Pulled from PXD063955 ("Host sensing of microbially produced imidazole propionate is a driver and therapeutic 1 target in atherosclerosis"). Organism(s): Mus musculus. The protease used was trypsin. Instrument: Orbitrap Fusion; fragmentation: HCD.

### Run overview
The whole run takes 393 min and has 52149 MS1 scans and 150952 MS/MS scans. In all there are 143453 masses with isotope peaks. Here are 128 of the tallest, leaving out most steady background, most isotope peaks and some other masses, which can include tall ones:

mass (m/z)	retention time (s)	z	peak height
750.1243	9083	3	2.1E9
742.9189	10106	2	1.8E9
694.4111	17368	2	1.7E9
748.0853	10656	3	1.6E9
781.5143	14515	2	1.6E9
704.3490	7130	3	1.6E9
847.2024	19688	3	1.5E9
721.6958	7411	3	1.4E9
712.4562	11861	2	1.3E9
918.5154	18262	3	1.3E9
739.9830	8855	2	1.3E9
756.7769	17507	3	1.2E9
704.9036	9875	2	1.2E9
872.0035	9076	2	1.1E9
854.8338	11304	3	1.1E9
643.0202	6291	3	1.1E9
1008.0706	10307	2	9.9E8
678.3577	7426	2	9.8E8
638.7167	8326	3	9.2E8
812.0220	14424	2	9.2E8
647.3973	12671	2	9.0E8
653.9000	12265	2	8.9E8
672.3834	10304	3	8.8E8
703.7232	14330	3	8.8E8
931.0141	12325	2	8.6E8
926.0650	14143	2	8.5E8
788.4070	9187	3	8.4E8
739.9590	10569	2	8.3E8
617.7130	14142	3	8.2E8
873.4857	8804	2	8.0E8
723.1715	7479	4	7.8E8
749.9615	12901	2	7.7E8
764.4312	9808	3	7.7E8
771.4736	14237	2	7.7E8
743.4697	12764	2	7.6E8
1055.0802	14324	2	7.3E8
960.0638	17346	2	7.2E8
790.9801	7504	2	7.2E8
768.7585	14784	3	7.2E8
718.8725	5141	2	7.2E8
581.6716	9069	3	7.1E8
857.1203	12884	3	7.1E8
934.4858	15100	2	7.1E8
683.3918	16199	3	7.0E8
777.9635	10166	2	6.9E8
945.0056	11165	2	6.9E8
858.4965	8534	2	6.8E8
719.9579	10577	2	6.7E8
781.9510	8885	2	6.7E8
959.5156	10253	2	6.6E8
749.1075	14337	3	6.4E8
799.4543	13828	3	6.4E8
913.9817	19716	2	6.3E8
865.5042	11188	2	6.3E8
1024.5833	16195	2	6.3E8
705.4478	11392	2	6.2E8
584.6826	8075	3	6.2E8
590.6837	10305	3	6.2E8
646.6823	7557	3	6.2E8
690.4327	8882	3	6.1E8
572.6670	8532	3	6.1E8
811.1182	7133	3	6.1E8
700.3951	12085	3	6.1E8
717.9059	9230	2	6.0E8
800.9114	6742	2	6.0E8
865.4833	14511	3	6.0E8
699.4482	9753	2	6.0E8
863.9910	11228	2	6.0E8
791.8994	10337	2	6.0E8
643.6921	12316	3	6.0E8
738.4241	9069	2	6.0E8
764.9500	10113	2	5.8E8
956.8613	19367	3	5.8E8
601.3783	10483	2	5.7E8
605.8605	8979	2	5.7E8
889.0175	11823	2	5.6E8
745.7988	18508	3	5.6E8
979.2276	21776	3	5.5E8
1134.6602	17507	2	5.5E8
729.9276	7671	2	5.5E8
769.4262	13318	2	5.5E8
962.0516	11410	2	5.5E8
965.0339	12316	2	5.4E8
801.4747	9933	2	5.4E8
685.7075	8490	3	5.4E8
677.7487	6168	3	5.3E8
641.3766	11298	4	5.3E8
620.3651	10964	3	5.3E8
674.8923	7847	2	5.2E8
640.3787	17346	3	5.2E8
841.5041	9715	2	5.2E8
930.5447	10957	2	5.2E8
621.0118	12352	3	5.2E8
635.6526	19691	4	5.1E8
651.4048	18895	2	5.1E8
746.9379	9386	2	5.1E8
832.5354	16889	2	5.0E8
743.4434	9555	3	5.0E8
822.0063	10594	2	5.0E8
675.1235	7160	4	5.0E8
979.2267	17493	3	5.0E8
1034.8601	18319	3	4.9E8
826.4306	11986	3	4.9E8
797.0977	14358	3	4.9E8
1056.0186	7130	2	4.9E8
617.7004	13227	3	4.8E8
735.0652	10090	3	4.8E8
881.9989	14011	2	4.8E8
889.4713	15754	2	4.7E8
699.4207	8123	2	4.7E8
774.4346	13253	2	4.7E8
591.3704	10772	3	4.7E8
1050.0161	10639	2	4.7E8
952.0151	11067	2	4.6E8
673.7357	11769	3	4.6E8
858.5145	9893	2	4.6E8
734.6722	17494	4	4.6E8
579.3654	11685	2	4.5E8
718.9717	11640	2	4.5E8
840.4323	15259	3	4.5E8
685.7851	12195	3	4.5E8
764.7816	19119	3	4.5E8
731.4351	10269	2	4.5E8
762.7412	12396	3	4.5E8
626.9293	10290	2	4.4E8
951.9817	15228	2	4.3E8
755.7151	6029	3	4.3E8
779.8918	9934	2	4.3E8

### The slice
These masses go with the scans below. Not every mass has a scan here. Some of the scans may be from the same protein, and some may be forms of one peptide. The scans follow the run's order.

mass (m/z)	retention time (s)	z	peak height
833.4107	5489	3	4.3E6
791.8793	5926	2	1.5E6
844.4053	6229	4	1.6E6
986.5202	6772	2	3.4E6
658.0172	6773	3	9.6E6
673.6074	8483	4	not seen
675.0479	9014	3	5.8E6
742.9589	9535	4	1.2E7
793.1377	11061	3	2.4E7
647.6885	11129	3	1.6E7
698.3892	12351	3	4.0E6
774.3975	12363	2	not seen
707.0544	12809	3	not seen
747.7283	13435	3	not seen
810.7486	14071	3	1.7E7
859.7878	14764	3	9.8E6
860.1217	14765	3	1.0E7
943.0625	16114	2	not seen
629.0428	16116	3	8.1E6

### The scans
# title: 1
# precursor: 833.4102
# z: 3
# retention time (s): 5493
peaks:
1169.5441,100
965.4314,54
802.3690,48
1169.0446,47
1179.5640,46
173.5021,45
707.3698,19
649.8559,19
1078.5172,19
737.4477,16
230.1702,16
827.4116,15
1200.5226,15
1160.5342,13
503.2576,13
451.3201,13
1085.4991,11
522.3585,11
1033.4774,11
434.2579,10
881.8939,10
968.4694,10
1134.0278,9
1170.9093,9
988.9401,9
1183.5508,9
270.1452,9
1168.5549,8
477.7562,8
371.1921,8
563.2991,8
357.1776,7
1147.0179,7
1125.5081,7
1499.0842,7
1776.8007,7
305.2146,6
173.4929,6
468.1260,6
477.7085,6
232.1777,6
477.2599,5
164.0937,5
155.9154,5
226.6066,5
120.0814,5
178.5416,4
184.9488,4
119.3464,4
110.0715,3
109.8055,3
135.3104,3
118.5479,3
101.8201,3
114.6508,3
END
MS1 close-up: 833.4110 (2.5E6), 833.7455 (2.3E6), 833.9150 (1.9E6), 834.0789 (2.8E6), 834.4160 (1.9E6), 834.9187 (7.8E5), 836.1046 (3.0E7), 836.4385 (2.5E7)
Peak labels:
mz,ion
451.3201,y1 +K(tmtpro)
522.3585,y2 +A
737.4477,y4 +SQ
649.8559,y8²⁺
707.3698,y9²⁺ +D
968.4694,y13²⁺
434.2579,b1 +(tmtpro)-E
563.2991,b2 +E
827.4116,b4 +TY
1085.4991,b6 +EE
1200.5226,b7 +D
988.9401,b13²⁺
120.0814,Imm-F
305.2146,tag ion
Assignment: (tmtpro)-EETYEEDREFESQAK(tmtpro) [confident, 99%]
Protein: Heterogeneous nuclear ribonucleoprotein L-like (Hnrnpll, Q921F4)

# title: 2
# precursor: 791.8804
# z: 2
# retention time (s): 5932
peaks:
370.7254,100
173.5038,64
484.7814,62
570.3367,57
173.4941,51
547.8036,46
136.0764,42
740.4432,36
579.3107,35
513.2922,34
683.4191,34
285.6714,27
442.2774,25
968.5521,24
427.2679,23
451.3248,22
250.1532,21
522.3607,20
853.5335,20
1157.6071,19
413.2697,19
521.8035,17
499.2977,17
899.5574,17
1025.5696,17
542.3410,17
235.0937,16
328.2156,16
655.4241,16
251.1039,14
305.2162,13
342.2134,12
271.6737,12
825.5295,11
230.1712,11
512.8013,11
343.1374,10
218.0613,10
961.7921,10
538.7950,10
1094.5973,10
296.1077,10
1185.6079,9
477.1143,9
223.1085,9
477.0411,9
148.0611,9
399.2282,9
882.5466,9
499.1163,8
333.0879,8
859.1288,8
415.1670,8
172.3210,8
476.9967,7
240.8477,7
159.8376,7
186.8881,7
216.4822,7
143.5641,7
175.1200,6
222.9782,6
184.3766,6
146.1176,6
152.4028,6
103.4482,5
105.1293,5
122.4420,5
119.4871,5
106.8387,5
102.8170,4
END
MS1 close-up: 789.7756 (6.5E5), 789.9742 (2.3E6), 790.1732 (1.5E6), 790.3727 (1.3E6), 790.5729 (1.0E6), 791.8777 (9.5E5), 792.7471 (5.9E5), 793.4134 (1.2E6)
Peak labels:
mz,ion
148.0611,y1 +E
235.0937,y2 +S
442.2774,b1 +(tmtpro)-H
499.2977,b2 +G
570.3367,b3 +A
683.4191,b4 +I
740.4432,b5 +G
853.5335,b6 +L
427.2679,b6²⁺
968.5521,b7 +D
484.7814,b7²⁺
1025.5696,b8 +G
513.2922,b8²⁺
1185.6079,b9 +C(cam)
542.3410,a3
655.4241,a4
825.5295,a6
1157.6071,a9
333.0879,DGC(cam) internal
399.2282,IGLD internal
136.0764,Imm-Y
305.2162,tag ion
Assignment: (tmtpro)-HGAIGLDGC(cam)YSE [confident, 99%]
Protein: Serine/threonine-protein phosphatase 6 regulatory ankyrin repeat subunit C (Ankrd52, Q8BTI7)

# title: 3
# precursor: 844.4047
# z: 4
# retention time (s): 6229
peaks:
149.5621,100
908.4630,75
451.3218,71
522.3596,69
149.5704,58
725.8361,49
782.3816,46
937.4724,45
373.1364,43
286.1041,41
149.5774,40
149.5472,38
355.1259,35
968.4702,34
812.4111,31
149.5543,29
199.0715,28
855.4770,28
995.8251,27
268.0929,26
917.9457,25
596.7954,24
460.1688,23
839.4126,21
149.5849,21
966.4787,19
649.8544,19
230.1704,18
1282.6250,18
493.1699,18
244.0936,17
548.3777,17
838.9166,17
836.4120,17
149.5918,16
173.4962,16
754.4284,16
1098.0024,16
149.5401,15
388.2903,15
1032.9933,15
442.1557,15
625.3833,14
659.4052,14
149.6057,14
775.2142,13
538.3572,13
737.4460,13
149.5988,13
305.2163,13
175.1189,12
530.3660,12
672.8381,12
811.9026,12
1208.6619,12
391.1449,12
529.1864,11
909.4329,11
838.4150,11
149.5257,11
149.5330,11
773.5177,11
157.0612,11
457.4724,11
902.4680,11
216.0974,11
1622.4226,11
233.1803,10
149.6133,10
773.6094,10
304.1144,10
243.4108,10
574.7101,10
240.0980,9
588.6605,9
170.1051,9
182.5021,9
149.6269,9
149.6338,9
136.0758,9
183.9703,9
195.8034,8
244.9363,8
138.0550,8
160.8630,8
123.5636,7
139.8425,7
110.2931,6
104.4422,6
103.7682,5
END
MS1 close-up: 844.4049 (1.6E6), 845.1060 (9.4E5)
Relative to scan 1, the neutral mass is about 876.38 Da heavier. Recurring here: scan 1's y1, y2, y4, y8²⁺ and y13²⁺.
Peak labels:
mz,ion
451.3218,y1 +K(tmtpro)
522.3596,y2 +A
737.4460,y4 +SQ
649.8544,y8²⁺
836.4120,y11²⁺ +EED
917.9457,y12²⁺ +Y
968.4702,y13²⁺ +T
1032.9933,y14²⁺ +E
908.4630,y17³⁺ +PK(tmtpro)E
937.4724,y18³⁺ +S
966.4787,y19³⁺ +S
304.1144,b3 +(ac)-SSS
391.1449,b4 +S
909.4329,y12-NH3²⁺
199.0715,b2-H2O
286.1041,b3-H2O
373.1364,b4-H2O
460.1688,b5-H2O
659.4052,PK(tmtpro)E internal
136.0758,Imm-Y
305.2163,tag ion
Assignment: (ac)-SSSSSSSPK(tmtpro)EETYEEDREFESQAK(tmtpro) [confident, 99%]
Protein: Heterogeneous nuclear ribonucleoprotein L-like (Hnrnpll, Q921F4)

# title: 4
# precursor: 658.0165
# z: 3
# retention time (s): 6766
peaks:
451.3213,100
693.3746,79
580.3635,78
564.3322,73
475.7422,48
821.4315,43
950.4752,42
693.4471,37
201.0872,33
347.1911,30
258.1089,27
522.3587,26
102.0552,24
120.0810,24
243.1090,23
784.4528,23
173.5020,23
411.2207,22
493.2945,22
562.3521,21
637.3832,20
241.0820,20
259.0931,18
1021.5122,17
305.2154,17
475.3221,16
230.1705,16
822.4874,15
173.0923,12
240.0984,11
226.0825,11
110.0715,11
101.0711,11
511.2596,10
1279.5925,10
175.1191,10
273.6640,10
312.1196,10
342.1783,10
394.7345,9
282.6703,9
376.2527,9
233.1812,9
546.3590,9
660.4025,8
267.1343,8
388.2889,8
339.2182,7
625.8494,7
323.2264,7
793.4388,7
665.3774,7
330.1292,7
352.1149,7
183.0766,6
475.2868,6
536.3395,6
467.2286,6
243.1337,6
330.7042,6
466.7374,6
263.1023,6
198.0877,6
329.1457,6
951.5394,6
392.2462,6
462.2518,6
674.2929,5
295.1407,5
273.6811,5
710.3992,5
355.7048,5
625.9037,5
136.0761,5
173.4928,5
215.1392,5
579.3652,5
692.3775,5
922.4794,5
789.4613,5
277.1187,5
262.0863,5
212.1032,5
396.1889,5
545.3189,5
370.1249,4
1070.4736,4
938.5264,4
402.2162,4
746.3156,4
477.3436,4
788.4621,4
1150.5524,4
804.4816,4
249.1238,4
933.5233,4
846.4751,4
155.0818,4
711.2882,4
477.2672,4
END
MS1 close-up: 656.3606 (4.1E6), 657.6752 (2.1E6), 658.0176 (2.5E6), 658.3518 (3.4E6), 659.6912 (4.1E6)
Peak labels:
mz,ion
451.3213,y1 +K(tmtpro)
580.3635,y2 +E
693.4471,y3 +L
822.4874,y4 +E
951.5394,y5 +E
392.2462,b1 +(tmtpro)-S
493.2945,b2 +T
564.3322,b3 +A
693.3746,b4 +E
821.4315,b5 +Q
950.4752,b6 +E
1021.5122,b7 +A
1150.5524,b8 +E
1279.5925,b9 +E
562.3521,y2-H2O
804.4816,y4-H2O
933.5233,y5-H2O
475.2868,b2-H2O
536.3395,a3
665.3774,a4
793.4388,a5
922.4794,a6
155.0818,TA-H2O internal
173.0923,TA internal
183.0766,AE-H2O internal
201.0872,AE internal
215.1392,EL-CO internal
240.0984,EQ-H2O internal
241.0820,EE-H2O internal
243.1337,EL internal
258.1089,EQ internal
259.0931,EE internal
312.1196,EAE-H2O internal
329.1457,AEQ internal
330.1292,EAE internal
101.0711,Imm-Q
102.0552,Imm-E
305.2154,tag ion
Assignment: (tmtpro)-STAEQEAEELEK(tmtpro) [confident, 99%]
Protein: Targeting protein for Xklp2 (Tpx2, A2APB8)

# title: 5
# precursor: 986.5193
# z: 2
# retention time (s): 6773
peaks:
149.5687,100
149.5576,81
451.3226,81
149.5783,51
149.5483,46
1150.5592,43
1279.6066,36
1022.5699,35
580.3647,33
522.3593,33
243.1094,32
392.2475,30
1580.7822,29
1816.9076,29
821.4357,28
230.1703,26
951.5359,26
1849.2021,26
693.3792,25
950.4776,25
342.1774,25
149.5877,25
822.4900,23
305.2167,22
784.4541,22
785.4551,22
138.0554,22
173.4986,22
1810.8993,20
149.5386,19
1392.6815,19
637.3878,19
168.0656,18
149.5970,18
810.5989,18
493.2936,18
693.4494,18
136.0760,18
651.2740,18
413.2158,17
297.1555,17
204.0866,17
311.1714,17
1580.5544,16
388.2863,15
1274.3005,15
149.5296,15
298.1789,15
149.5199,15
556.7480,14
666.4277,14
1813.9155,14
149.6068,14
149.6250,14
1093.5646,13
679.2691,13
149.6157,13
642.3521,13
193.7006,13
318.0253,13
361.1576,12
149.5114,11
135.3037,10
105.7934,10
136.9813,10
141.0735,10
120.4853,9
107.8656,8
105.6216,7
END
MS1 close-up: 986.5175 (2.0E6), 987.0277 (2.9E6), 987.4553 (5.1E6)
The same neutral mass as scan 4, at another charge and at about the same time. Recurring here: that scan's b6, b8, b9, y1, y2, y3, y4 and y5.
Peak labels:
mz,ion
451.3226,y1 +K(tmtpro)
580.3647,y2 +E
693.4494,y3 +L
822.4900,y4 +E
951.5359,y5 +E
1022.5699,y6 +A
1580.7822,y11
392.2475,b1 +(tmtpro)-S
493.2936,b2 +T
693.3792,b4 +AE
821.4357,b5 +Q
950.4776,b6 +E
1150.5592,b8 +AE
1279.6066,b9 +E
1392.6815,b10 +L
305.2167,tag ion
Assignment: (tmtpro)-STAEQEAEELEK(tmtpro) [confident, 99%]
Protein: Targeting protein for Xklp2 (Tpx2, A2APB8)

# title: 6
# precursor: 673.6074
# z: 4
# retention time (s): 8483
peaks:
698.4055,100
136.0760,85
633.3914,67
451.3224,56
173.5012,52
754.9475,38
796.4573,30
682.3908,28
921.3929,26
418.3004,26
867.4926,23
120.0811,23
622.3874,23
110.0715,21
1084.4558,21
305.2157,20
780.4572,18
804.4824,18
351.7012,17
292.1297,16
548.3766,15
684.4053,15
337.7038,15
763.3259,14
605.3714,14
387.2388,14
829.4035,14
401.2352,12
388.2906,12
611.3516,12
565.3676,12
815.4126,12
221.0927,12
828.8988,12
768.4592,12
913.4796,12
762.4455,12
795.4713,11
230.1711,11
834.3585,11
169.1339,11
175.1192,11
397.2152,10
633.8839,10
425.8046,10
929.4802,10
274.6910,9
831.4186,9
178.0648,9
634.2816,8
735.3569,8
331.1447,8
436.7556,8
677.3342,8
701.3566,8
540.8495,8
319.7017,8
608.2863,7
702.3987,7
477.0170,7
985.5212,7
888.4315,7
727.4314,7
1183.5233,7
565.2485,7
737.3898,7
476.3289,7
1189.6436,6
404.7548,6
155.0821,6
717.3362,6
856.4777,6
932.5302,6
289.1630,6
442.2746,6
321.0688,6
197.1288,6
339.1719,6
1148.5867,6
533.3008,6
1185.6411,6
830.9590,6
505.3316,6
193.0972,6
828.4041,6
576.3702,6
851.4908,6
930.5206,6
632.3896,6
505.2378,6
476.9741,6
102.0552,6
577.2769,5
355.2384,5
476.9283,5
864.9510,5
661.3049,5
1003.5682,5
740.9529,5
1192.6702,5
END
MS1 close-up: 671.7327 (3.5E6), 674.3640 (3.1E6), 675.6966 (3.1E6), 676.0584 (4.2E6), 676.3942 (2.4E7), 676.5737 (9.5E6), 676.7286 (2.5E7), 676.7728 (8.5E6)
Peak labels:
mz,ion
175.1192,y1 +R
289.1630,y2 +N
505.2378,y4 +SE
634.2816,y5 +E
763.3259,y6 +E
834.3585,y7 +A
921.3929,y8 +S
1084.4558,y9 +Y
1183.5233,y10 +V
418.3004,b1 +(tmtpro)-L
425.8046,b2²⁺ +K(tmtpro)
476.3289,b3²⁺ +T
540.8495,b4²⁺ +E
605.3714,b5²⁺ +E
633.8839,b6²⁺ +G
698.4055,b7²⁺ +E
754.9475,b8²⁺ +I
804.4824,b9²⁺ +V
795.4713,b9-H2O²⁺
102.0552,Imm-E
136.0760,Imm-Y
305.2157,tag ion
Assignment: (tmtpro)-LK(tmtpro)TEEGEIVYSAEESENR [confident, 99%]
Protein: Heterogeneous nuclear ribonucleoprotein L-like (Hnrnpll, Q921F4)

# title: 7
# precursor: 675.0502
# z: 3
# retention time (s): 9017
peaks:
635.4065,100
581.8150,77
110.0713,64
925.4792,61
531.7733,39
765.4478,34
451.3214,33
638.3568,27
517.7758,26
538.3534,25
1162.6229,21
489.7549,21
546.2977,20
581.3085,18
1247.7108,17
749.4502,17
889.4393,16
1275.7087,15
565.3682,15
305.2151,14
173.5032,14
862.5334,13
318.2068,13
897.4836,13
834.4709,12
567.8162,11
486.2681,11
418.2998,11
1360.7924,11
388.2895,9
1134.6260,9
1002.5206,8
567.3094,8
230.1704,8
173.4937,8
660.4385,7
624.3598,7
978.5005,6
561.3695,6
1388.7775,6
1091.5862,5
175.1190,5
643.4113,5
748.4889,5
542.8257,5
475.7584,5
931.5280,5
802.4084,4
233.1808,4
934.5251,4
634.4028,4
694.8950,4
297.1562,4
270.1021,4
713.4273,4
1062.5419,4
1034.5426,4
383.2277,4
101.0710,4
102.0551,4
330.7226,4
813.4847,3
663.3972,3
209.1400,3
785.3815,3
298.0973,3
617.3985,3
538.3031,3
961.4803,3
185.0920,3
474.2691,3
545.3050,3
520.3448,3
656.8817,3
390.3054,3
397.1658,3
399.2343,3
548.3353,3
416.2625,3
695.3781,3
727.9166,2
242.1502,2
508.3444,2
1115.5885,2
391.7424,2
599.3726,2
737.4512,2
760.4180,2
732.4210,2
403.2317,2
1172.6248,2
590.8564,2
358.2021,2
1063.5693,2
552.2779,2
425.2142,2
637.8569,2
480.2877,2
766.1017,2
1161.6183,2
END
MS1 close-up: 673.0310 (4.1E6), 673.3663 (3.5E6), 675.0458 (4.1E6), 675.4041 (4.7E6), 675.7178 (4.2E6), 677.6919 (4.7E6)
Peak labels:
mz,ion
451.3214,y1 +K(tmtpro)
538.3534,y2 +S
635.4065,y3 +P
318.2068,y3²⁺
749.4502,y4 +N
862.5334,y5 +I
418.2998,b1 +(tmtpro)-L
565.3682,b2 +F
765.4478,b4 +AE
925.4792,b5 +C(cam)
1062.5419,b6 +H
531.7733,b6²⁺
1161.6183,b7 +V
581.3085,b7²⁺
520.3448,y2-H2O
617.3985,y3-H2O
732.4210,y4-NH3
390.3054,a1
737.4512,a4
897.4836,a5
1034.5426,a6
185.0920,PS internal
270.1021,C(cam)H-CO internal
298.0973,C(cam)H internal
397.1658,C(cam)HV internal
102.0551,Imm-E
110.0713,Imm-H
305.2151,tag ion
Assignment: (tmtpro)-LFAEC(cam)HVINPSK(tmtpro) [confident, 99%]
Protein: E3 ubiquitin-protein ligase ARIH1 (Arih1, Q9Z1K5)
Likely interfering peptide: (tmtpro)-RVC(cam)EEIAIIPSK(tmtpro), charge 3, m/z 675.07; its peaks: y4 748.4889, b5 978.5005, b6 1091.5862, b7 1162.6229, b8 1275.7087

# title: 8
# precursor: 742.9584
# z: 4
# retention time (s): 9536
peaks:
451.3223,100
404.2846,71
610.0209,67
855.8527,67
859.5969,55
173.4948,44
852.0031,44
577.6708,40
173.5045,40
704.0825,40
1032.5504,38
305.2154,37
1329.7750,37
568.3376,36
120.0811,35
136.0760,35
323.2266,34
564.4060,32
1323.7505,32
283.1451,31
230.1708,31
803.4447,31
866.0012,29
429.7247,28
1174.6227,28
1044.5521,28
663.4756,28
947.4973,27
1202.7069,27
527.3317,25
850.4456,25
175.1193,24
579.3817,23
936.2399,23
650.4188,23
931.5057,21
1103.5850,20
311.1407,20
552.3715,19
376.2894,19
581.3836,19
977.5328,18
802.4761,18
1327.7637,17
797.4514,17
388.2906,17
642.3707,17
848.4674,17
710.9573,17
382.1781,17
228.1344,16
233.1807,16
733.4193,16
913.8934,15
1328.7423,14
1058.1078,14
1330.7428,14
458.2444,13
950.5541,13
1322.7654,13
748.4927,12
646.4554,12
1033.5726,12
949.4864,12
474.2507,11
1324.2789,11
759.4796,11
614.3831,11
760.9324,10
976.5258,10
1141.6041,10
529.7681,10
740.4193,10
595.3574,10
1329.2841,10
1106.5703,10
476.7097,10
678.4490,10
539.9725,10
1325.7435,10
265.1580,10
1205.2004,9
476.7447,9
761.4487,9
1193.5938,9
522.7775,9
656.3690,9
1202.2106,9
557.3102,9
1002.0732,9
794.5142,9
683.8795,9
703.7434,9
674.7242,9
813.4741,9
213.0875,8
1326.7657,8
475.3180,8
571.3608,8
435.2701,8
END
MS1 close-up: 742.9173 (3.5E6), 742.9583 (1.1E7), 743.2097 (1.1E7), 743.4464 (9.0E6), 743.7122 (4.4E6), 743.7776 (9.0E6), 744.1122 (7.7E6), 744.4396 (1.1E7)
Peak labels:
mz,ion
451.3223,y1 +K(tmtpro)
564.4060,y2 +I
663.4756,y3 +V
859.5969,y5 +PV
646.4554,y6²⁺ +K(tmtpro)
855.8527,y14³⁺
404.2846,b1 +(tmtpro)-V
581.3836,b5²⁺
704.0825,b10³⁺
802.4761,b13³⁺ +PVV
376.2894,a1
305.2154,tag ion
Assignment: (tmtpro)-VPIK(tmtpro)DEEEEK(tmtpro)PVVIK(tmtpro) [confident, 99%]
Protein: Targeting protein for Xklp2 (Tpx2, A2APB8)

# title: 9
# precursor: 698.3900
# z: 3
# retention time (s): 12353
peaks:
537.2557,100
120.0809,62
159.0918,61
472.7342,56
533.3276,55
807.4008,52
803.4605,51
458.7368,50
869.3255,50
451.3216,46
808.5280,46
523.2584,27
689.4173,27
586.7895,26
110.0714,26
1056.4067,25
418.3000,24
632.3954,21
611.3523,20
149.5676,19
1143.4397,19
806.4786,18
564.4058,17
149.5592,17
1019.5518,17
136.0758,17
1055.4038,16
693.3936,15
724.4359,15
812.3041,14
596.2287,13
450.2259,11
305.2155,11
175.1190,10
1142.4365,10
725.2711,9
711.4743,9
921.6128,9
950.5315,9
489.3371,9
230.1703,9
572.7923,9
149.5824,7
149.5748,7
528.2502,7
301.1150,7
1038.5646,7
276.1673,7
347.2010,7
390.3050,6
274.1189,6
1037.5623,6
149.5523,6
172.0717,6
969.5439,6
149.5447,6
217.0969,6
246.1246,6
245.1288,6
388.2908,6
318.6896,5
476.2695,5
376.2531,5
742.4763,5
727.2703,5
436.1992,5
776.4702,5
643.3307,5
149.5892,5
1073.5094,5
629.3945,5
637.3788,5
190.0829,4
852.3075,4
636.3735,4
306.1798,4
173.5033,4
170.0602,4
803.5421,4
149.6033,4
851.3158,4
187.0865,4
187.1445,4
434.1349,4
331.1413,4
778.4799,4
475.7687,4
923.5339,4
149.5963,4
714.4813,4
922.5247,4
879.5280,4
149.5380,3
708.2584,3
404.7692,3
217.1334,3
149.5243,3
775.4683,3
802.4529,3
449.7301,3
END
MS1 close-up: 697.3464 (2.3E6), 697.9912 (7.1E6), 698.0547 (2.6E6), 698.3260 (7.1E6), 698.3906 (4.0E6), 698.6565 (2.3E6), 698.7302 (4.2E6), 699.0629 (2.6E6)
Peak labels:
mz,ion
451.3216,y1 +K(tmtpro)
564.4058,y2 +I
711.4743,y3 +F
808.5280,y4 +P
404.7692,y4²⁺
921.6128,y5 +L
418.3000,b1 +(tmtpro)-L
807.4008,b4 +C(cam)ND
472.7342,b5²⁺ +H
1073.5094,b6 +E
537.2557,b6²⁺
586.7895,b7²⁺ +V
643.3307,b8²⁺ +L
528.2502,b6-H2O²⁺
390.3050,a1
110.0714,Imm-H
120.0809,Imm-F
305.2155,tag ion
Assignment: (tmtpro)-LC(cam)NDHEVLPFIK(tmtpro) [probable, 90%]
Protein: Heterogeneous nuclear ribonucleoprotein L-like (Hnrnpll, Q921F4)
Likely interfering peptide: (tmtpro)-LDVGNFSWGSEC(cam)C(cam)TR, charge 3, m/z 697.99; its peaks: y1 175.1190, y2 276.1673, y3 436.1992, b2 533.3276, y4 596.2287, b3 632.3954, b4 689.4173, y5 725.2711, b5 803.4605, y6 812.3041, y7 869.3255, b6 950.5315, b7 1037.5623, y8 1055.4038, y9 1142.4365

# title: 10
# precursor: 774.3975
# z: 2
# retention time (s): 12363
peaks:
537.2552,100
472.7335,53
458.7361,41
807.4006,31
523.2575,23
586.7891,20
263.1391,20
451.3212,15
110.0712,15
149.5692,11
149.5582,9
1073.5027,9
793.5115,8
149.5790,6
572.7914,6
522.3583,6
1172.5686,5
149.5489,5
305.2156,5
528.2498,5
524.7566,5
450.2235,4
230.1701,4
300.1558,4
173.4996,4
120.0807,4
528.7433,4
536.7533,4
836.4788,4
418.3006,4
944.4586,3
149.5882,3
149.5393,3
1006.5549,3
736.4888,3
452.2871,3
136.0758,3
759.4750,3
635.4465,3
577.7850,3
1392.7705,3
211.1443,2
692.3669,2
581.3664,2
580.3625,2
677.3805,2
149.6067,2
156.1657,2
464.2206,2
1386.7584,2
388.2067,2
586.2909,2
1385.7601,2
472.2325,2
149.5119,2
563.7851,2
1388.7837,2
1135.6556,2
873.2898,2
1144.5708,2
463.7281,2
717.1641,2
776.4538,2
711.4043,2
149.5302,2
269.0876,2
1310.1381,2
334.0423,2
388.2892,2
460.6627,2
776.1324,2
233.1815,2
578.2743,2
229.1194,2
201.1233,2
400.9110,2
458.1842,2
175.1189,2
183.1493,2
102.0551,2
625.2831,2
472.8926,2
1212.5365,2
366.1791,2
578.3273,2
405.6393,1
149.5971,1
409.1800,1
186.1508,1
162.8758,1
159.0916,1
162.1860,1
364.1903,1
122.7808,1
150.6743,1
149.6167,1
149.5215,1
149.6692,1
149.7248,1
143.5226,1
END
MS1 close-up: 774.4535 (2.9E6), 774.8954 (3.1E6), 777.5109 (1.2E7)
Relative to scan 9, the neutral mass is about 545.37 Da lighter. Recurring here: scan 9's b1, b4, b5²⁺, b6, b6²⁺ and b7²⁺.
Peak labels:
mz,ion
263.1391,y2 +PF
418.3006,b1 +(tmtpro)-L
578.3273,b2 +C(cam)
692.3669,b3 +N
807.4006,b4 +D
944.4586,b5 +H
472.7335,b5²⁺
1073.5027,b6 +E
537.2552,b6²⁺
1172.5686,b7 +V
586.7891,b7²⁺
463.7281,b5-H2O²⁺
464.2206,b5-NH3²⁺
528.2498,b6-H2O²⁺
528.7433,b6-NH3²⁺
577.7850,b7-H2O²⁺
578.2743,b7-NH3²⁺
1144.5708,a7
183.1493,LP-CO internal
201.1233,EV-CO internal
211.1443,LP internal
229.1194,EV internal
366.1791,HEV internal
102.0551,Imm-E
110.0712,Imm-H
120.0807,Imm-F
305.2156,tag ion
Assignment: (tmtpro)-LC(cam)NDHEVLPF [confident, 99%]
Protein: Heterogeneous nuclear ribonucleoprotein L-like (Hnrnpll, Q921F4)

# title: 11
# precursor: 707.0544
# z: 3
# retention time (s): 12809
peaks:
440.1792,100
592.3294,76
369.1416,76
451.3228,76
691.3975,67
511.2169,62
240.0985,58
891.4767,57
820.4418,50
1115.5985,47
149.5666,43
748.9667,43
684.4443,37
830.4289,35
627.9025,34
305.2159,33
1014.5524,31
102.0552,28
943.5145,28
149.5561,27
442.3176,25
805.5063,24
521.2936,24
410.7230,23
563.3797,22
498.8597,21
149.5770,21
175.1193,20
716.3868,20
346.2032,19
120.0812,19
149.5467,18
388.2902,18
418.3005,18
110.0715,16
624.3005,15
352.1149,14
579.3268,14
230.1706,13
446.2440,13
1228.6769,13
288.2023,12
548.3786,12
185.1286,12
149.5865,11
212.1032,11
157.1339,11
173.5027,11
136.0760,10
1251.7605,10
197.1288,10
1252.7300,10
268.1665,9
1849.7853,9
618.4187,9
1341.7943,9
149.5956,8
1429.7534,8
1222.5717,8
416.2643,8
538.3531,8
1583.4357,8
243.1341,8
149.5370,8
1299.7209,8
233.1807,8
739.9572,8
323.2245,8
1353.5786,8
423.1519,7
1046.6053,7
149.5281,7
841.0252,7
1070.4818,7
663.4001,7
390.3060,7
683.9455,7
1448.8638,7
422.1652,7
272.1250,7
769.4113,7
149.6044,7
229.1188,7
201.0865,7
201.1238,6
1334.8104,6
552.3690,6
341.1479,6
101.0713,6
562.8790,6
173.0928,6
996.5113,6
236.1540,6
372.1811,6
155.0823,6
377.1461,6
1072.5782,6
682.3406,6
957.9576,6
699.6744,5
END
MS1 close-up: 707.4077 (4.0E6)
Peak labels:
mz,ion
175.1193,y1 +R
288.2023,y2 +I
416.2643,y3 +Q
579.3268,y4 +Y
716.3868,y5 +H
830.4289,y6 +N
943.5145,y7 +L
1014.5524,y8 +A
1115.5985,y9 +T
1228.6769,y10 +L
1299.7209,y11 +A
521.2936,b2 +(tmtpro)-TD
592.3294,b3 +A
691.3975,b4 +V
820.4418,b5 +E
891.4767,b6 +A
663.4001,a4
101.0713,Imm-Q
102.0552,Imm-E
110.0715,Imm-H
136.0760,Imm-Y
305.2159,tag ion
Assignment: (tmtpro)-TDAVEALTALNHYQIR [confident, 99%]
Protein: Heterogeneous nuclear ribonucleoprotein L-like (Hnrnpll, Q921F4)

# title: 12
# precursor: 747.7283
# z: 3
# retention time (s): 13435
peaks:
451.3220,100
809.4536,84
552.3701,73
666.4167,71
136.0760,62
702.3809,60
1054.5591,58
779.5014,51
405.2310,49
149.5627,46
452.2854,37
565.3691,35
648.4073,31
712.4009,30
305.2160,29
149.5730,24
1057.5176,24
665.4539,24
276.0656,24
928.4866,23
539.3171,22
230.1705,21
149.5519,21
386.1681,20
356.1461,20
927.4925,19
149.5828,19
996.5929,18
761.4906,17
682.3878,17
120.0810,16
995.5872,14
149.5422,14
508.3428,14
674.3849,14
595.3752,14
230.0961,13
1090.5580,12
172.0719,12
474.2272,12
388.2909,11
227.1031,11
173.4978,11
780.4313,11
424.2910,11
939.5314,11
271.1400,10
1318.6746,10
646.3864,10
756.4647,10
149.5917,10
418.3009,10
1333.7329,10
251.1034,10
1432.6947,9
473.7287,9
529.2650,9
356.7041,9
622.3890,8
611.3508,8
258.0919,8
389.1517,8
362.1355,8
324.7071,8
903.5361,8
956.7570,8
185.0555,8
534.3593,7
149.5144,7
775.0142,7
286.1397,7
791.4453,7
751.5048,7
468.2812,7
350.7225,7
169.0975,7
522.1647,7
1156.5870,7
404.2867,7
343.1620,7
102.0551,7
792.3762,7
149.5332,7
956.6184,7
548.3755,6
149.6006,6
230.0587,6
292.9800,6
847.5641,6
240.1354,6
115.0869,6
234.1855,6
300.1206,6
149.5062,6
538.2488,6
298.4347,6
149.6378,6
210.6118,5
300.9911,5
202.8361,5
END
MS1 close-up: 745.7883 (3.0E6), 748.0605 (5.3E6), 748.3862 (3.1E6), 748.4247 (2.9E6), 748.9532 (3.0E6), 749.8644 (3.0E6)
Peak labels:
mz,ion
451.3220,y1 +K(tmtpro)
552.3701,y2 +T
712.4009,y3 +C(cam)
356.7041,y3²⁺
809.4536,y4 +P
405.2310,y4²⁺
452.2854,b1 +(tmtpro)-F
565.3691,b2 +I
666.4167,b3 +T
779.5014,b4 +I
939.5314,b5 +C(cam)
1054.5591,b6 +D
1318.6746,b8 +YT
534.3593,y2-H2O
791.4453,y4-H2O
648.4073,b3-H2O
761.4906,b4-H2O
424.2910,a1
751.5048,a4
230.0961,PC(cam)-CO internal
258.0919,PC(cam) internal
276.0656,C(cam)D internal
389.1517,IC(cam)D internal
120.0810,Imm-F
136.0760,Imm-Y
305.2160,tag ion
Assignment: (tmtpro)-FITIC(cam)DYTNPC(cam)TK(tmtpro) [probable, 90%]
Protein: Myeloid differentiation primary response protein MyD88 (Myd88, P22366)

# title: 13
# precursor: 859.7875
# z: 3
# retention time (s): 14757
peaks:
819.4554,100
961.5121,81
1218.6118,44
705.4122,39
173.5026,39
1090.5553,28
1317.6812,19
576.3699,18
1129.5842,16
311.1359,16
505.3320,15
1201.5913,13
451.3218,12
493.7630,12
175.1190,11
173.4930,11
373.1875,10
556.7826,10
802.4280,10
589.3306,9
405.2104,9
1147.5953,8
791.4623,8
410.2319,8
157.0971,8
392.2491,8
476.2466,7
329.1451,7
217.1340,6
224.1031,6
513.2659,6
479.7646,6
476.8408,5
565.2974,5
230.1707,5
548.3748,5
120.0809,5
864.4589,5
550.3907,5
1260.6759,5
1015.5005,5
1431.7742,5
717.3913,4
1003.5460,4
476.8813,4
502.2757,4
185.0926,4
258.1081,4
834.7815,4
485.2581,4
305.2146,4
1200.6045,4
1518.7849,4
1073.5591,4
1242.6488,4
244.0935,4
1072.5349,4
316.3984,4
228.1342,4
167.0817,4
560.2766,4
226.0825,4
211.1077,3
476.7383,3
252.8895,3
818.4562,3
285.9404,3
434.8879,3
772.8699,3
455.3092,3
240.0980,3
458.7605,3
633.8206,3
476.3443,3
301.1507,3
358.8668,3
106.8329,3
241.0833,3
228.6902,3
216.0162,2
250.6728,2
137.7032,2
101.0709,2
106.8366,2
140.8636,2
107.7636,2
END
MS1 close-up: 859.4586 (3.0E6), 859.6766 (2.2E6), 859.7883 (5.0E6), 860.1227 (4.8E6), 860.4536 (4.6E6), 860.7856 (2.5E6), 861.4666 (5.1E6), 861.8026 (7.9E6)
Peak labels:
mz,ion
175.1190,y1 +R
405.2104,y3 +TE
476.2466,y4 +A
589.3306,y5 +L
717.3913,y6 +Q
864.4589,y7 +F
961.5121,y8 +P
1090.5553,y9 +E
1218.6118,y10 +Q
1317.6812,y11 +V
392.2491,b1 +(tmtpro)-S
505.3320,b2 +L
576.3699,b3 +A
705.4122,b4 +E
819.4554,b5 +N
1003.5460,b7 +PS
1147.5953,b9 +GS
1260.6759,b10 +L
1072.5349,y9-H2O
1200.6045,y10-H2O
1201.5913,y10-NH3
802.4280,b5-NH3
1129.5842,b9-H2O
548.3748,a3
791.4623,a5
157.0971,PS-CO internal
167.0817,PS-H2O internal
185.0926,PS internal
226.0825,EN-H2O internal
228.1342,VQ internal
240.0980,QE-H2O internal
244.0935,EN internal
258.1081,QE internal
329.1451,PSGS internal
373.1875,PFQ internal
101.0709,Imm-Q
120.0809,Imm-F
305.2146,tag ion
Assignment: (tmtpro)-SLAENPSGSLVQEPFQLATER [confident, 99%]
Protein: Targeting protein for Xklp2 (Tpx2, A2APB8)

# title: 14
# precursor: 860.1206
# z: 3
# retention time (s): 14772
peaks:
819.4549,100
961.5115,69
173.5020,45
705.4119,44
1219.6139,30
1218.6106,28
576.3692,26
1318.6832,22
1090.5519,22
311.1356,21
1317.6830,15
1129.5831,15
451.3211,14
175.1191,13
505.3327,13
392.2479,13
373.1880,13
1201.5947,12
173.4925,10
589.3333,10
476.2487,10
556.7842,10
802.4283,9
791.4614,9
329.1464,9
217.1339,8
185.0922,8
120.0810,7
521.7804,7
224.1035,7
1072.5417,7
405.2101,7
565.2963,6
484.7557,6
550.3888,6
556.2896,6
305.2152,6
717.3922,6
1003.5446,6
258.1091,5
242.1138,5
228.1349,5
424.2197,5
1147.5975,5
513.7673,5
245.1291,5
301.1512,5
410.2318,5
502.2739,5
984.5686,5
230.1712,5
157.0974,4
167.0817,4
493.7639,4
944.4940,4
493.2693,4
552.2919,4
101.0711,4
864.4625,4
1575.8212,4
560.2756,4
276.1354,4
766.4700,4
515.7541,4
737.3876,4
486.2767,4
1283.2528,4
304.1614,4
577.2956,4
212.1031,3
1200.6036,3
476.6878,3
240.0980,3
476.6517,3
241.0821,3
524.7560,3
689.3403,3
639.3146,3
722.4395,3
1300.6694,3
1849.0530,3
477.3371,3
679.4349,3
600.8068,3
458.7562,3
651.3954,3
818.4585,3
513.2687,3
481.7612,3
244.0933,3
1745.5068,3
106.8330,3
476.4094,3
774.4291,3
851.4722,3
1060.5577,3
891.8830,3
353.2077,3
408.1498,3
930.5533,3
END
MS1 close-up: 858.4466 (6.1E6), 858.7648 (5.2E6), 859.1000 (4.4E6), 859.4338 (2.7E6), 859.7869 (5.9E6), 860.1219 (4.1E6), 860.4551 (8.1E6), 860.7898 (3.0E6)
Peak labels:
mz,ion
175.1191,y1 +R
304.1614,y2 +E
405.2101,y3 +T
476.2487,y4 +A
589.3333,y5 +L
717.3922,y6 +Q
864.4625,y7 +F
961.5115,y8 +P
1090.5519,y9 +E
1218.6106,y10 +Q
1317.6830,y11 +V
392.2479,b1 +(tmtpro)-S
505.3327,b2 +L
576.3692,b3 +A
705.4119,b4 +E
819.4549,b5 +N
1003.5446,b7 +PS
1060.5577,b8 +G
1147.5975,b9 +S
424.2197,y7-NH3²⁺
944.4940,y8-NH3
1072.5417,y9-H2O
1200.6036,y10-H2O
1201.5947,y10-NH3
600.8068,y10-H2O²⁺
1300.6694,y11-NH3
802.4283,b5-NH3
1129.5831,b9-H2O
477.3371,a2
791.4614,a5
157.0974,PS-CO internal
167.0817,PS-H2O internal
185.0922,PS internal
212.1031,NP internal
217.1339,PF-CO internal
224.1035,PSG-H2O internal
228.1349,VQ internal
240.0980,QE-H2O internal
242.1138,PSG internal
244.0933,EN internal
245.1291,PF internal
258.1091,QE internal
276.1354,FQ internal
329.1464,PSGS internal
373.1880,PFQ internal
101.0711,Imm-Q
120.0810,Imm-F
305.2152,tag ion
1219.6139,y10 13C
1318.6832,y11 13C
Assignment: (tmtpro)-SLAENPSGSLVQEPFQLATER picked at isotope +1 [confident, 99%]
Protein: Targeting protein for Xklp2 (Tpx2, A2APB8)

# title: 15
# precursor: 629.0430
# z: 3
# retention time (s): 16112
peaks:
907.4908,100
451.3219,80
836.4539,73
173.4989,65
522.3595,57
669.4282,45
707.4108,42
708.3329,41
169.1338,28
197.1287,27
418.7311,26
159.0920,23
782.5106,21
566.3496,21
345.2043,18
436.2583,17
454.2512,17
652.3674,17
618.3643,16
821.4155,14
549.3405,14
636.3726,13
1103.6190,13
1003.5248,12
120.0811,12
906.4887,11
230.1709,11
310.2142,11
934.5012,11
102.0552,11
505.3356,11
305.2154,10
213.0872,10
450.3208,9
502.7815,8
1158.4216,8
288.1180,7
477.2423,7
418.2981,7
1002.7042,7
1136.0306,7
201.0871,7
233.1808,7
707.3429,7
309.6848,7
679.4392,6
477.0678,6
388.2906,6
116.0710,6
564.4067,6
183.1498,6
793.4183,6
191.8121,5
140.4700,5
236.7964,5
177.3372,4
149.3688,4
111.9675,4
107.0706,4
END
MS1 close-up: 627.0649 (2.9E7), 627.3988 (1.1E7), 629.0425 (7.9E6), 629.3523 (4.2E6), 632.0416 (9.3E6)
Peak labels:
mz,ion
451.3219,y1 +K(tmtpro)
522.3595,y2 +A
669.4282,y3 +F
782.5106,y4 +L
436.2583,b1 +(tmtpro)-M
549.3405,b2 +I
636.3726,b3 +S
707.4108,b4 +A
836.4539,b5 +E
907.4908,b6 +A
1103.6190,b8 +PV
505.3356,y2-NH3
618.3643,b3-H2O
169.1338,PV-CO internal
197.1287,PV internal
201.0871,AE internal
288.1180,SAE internal
310.2142,PVL internal
102.0552,Imm-E
120.0811,Imm-F
305.2154,tag ion
Assignment: (tmtpro)-MISAEAPVLFAK(tmtpro) [confident, 99%]
Protein: Nuclear transcription factor Y subunit gamma (Nfyc, P70353)

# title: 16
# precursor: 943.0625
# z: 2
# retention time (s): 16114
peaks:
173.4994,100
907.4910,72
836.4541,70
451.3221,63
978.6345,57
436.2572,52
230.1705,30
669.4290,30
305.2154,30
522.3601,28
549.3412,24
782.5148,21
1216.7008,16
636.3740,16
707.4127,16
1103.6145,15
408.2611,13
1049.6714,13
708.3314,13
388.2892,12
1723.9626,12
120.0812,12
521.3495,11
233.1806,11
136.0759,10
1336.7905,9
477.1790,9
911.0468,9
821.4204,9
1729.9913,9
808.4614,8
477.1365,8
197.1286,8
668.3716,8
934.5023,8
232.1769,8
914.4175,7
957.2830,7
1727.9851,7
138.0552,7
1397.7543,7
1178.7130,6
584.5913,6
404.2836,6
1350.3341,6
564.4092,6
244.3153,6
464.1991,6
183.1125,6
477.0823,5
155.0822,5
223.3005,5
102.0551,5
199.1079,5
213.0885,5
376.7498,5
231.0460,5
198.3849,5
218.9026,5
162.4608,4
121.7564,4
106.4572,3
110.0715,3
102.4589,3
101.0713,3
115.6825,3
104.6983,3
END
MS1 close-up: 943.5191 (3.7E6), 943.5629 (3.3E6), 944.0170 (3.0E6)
The same neutral mass as scan 15, at another charge and at about the same time. Shared peaks include that scan's b4, b5, b6, b8, y1, y2, y3 and y4.
Peak labels:
mz,ion
451.3221,y1 +K(tmtpro)
522.3601,y2 +A
669.4290,y3 +F
782.5148,y4 +L
978.6345,y6 +PV
1049.6714,y7 +A
1178.7130,y8 +E
1336.7905,y10 +SA
436.2572,b1 +(tmtpro)-M
549.3412,b2 +I
636.3740,b3 +S
707.4127,b4 +A
836.4541,b5 +E
907.4910,b6 +A
1103.6145,b8 +PV
1216.7008,b9 +L
408.2611,a1
521.3495,a2
808.4614,a5
197.1286,PV internal
102.0551,Imm-E
120.0812,Imm-F
305.2154,tag ion
Assignment: (tmtpro)-MISAEAPVLFAK(tmtpro) [confident, 99%]
Protein: Nuclear transcription factor Y subunit gamma (Nfyc, P70353)

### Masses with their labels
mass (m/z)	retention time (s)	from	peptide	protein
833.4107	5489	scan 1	(tmtpro)-EETYEEDREFESQAK(tmtpro)	Hnrnpll
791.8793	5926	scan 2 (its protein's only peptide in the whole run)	(tmtpro)-HGAIGLDGC(cam)YSE	Ankrd52 (rests on one peptide)
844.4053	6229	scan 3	(ac)-SSSSSSSPK(tmtpro)EETYEEDREFESQAK(tmtpro)	Hnrnpll
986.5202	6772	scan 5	(tmtpro)-STAEQEAEELEK(tmtpro)	Tpx2
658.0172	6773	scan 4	(tmtpro)-STAEQEAEELEK(tmtpro)	Tpx2
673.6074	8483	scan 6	(tmtpro)-LK(tmtpro)TEEGEIVYSAEESENR	Hnrnpll
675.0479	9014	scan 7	(tmtpro)-LFAEC(cam)HVINPSK(tmtpro)	Arih1
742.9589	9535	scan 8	(tmtpro)-VPIK(tmtpro)DEEEEK(tmtpro)PVVIK(tmtpro)	Tpx2
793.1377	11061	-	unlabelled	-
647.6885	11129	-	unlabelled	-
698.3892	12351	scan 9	(tmtpro)-LC(cam)NDHEVLPFIK(tmtpro)	Hnrnpll
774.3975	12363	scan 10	(tmtpro)-LC(cam)NDHEVLPF	Hnrnpll
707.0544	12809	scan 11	(tmtpro)-TDAVEALTALNHYQIR	Hnrnpll
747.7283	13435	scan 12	(tmtpro)-FITIC(cam)DYTNPC(cam)TK(tmtpro)	Myd88
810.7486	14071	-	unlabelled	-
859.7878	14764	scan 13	(tmtpro)-SLAENPSGSLVQEPFQLATER	Tpx2
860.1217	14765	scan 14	(tmtpro)-SLAENPSGSLVQEPFQLATER picked at isotope +1	Tpx2
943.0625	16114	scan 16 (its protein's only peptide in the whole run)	(tmtpro)-MISAEAPVLFAK(tmtpro)	Nfyc (rests on one peptide)
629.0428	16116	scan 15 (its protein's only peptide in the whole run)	(tmtpro)-MISAEAPVLFAK(tmtpro)	Nfyc (rests on one peptide)

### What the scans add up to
- Scans 1, 3, 6, 9, 10 and 11: 6 peptides of Heterogeneous nuclear ribonucleoprotein L-like (Hnrnpll, Q921F4). These scans cover residues 2-25, 27-44, 522-533 and 556-571 of its 591 residues.
- Scans 4, 5, 8, 13 and 14: 3 peptides of Targeting protein for Xklp2 (Tpx2, A2APB8). These scans cover residues 385-396, 497-511 and 645-665 of its 745 residues.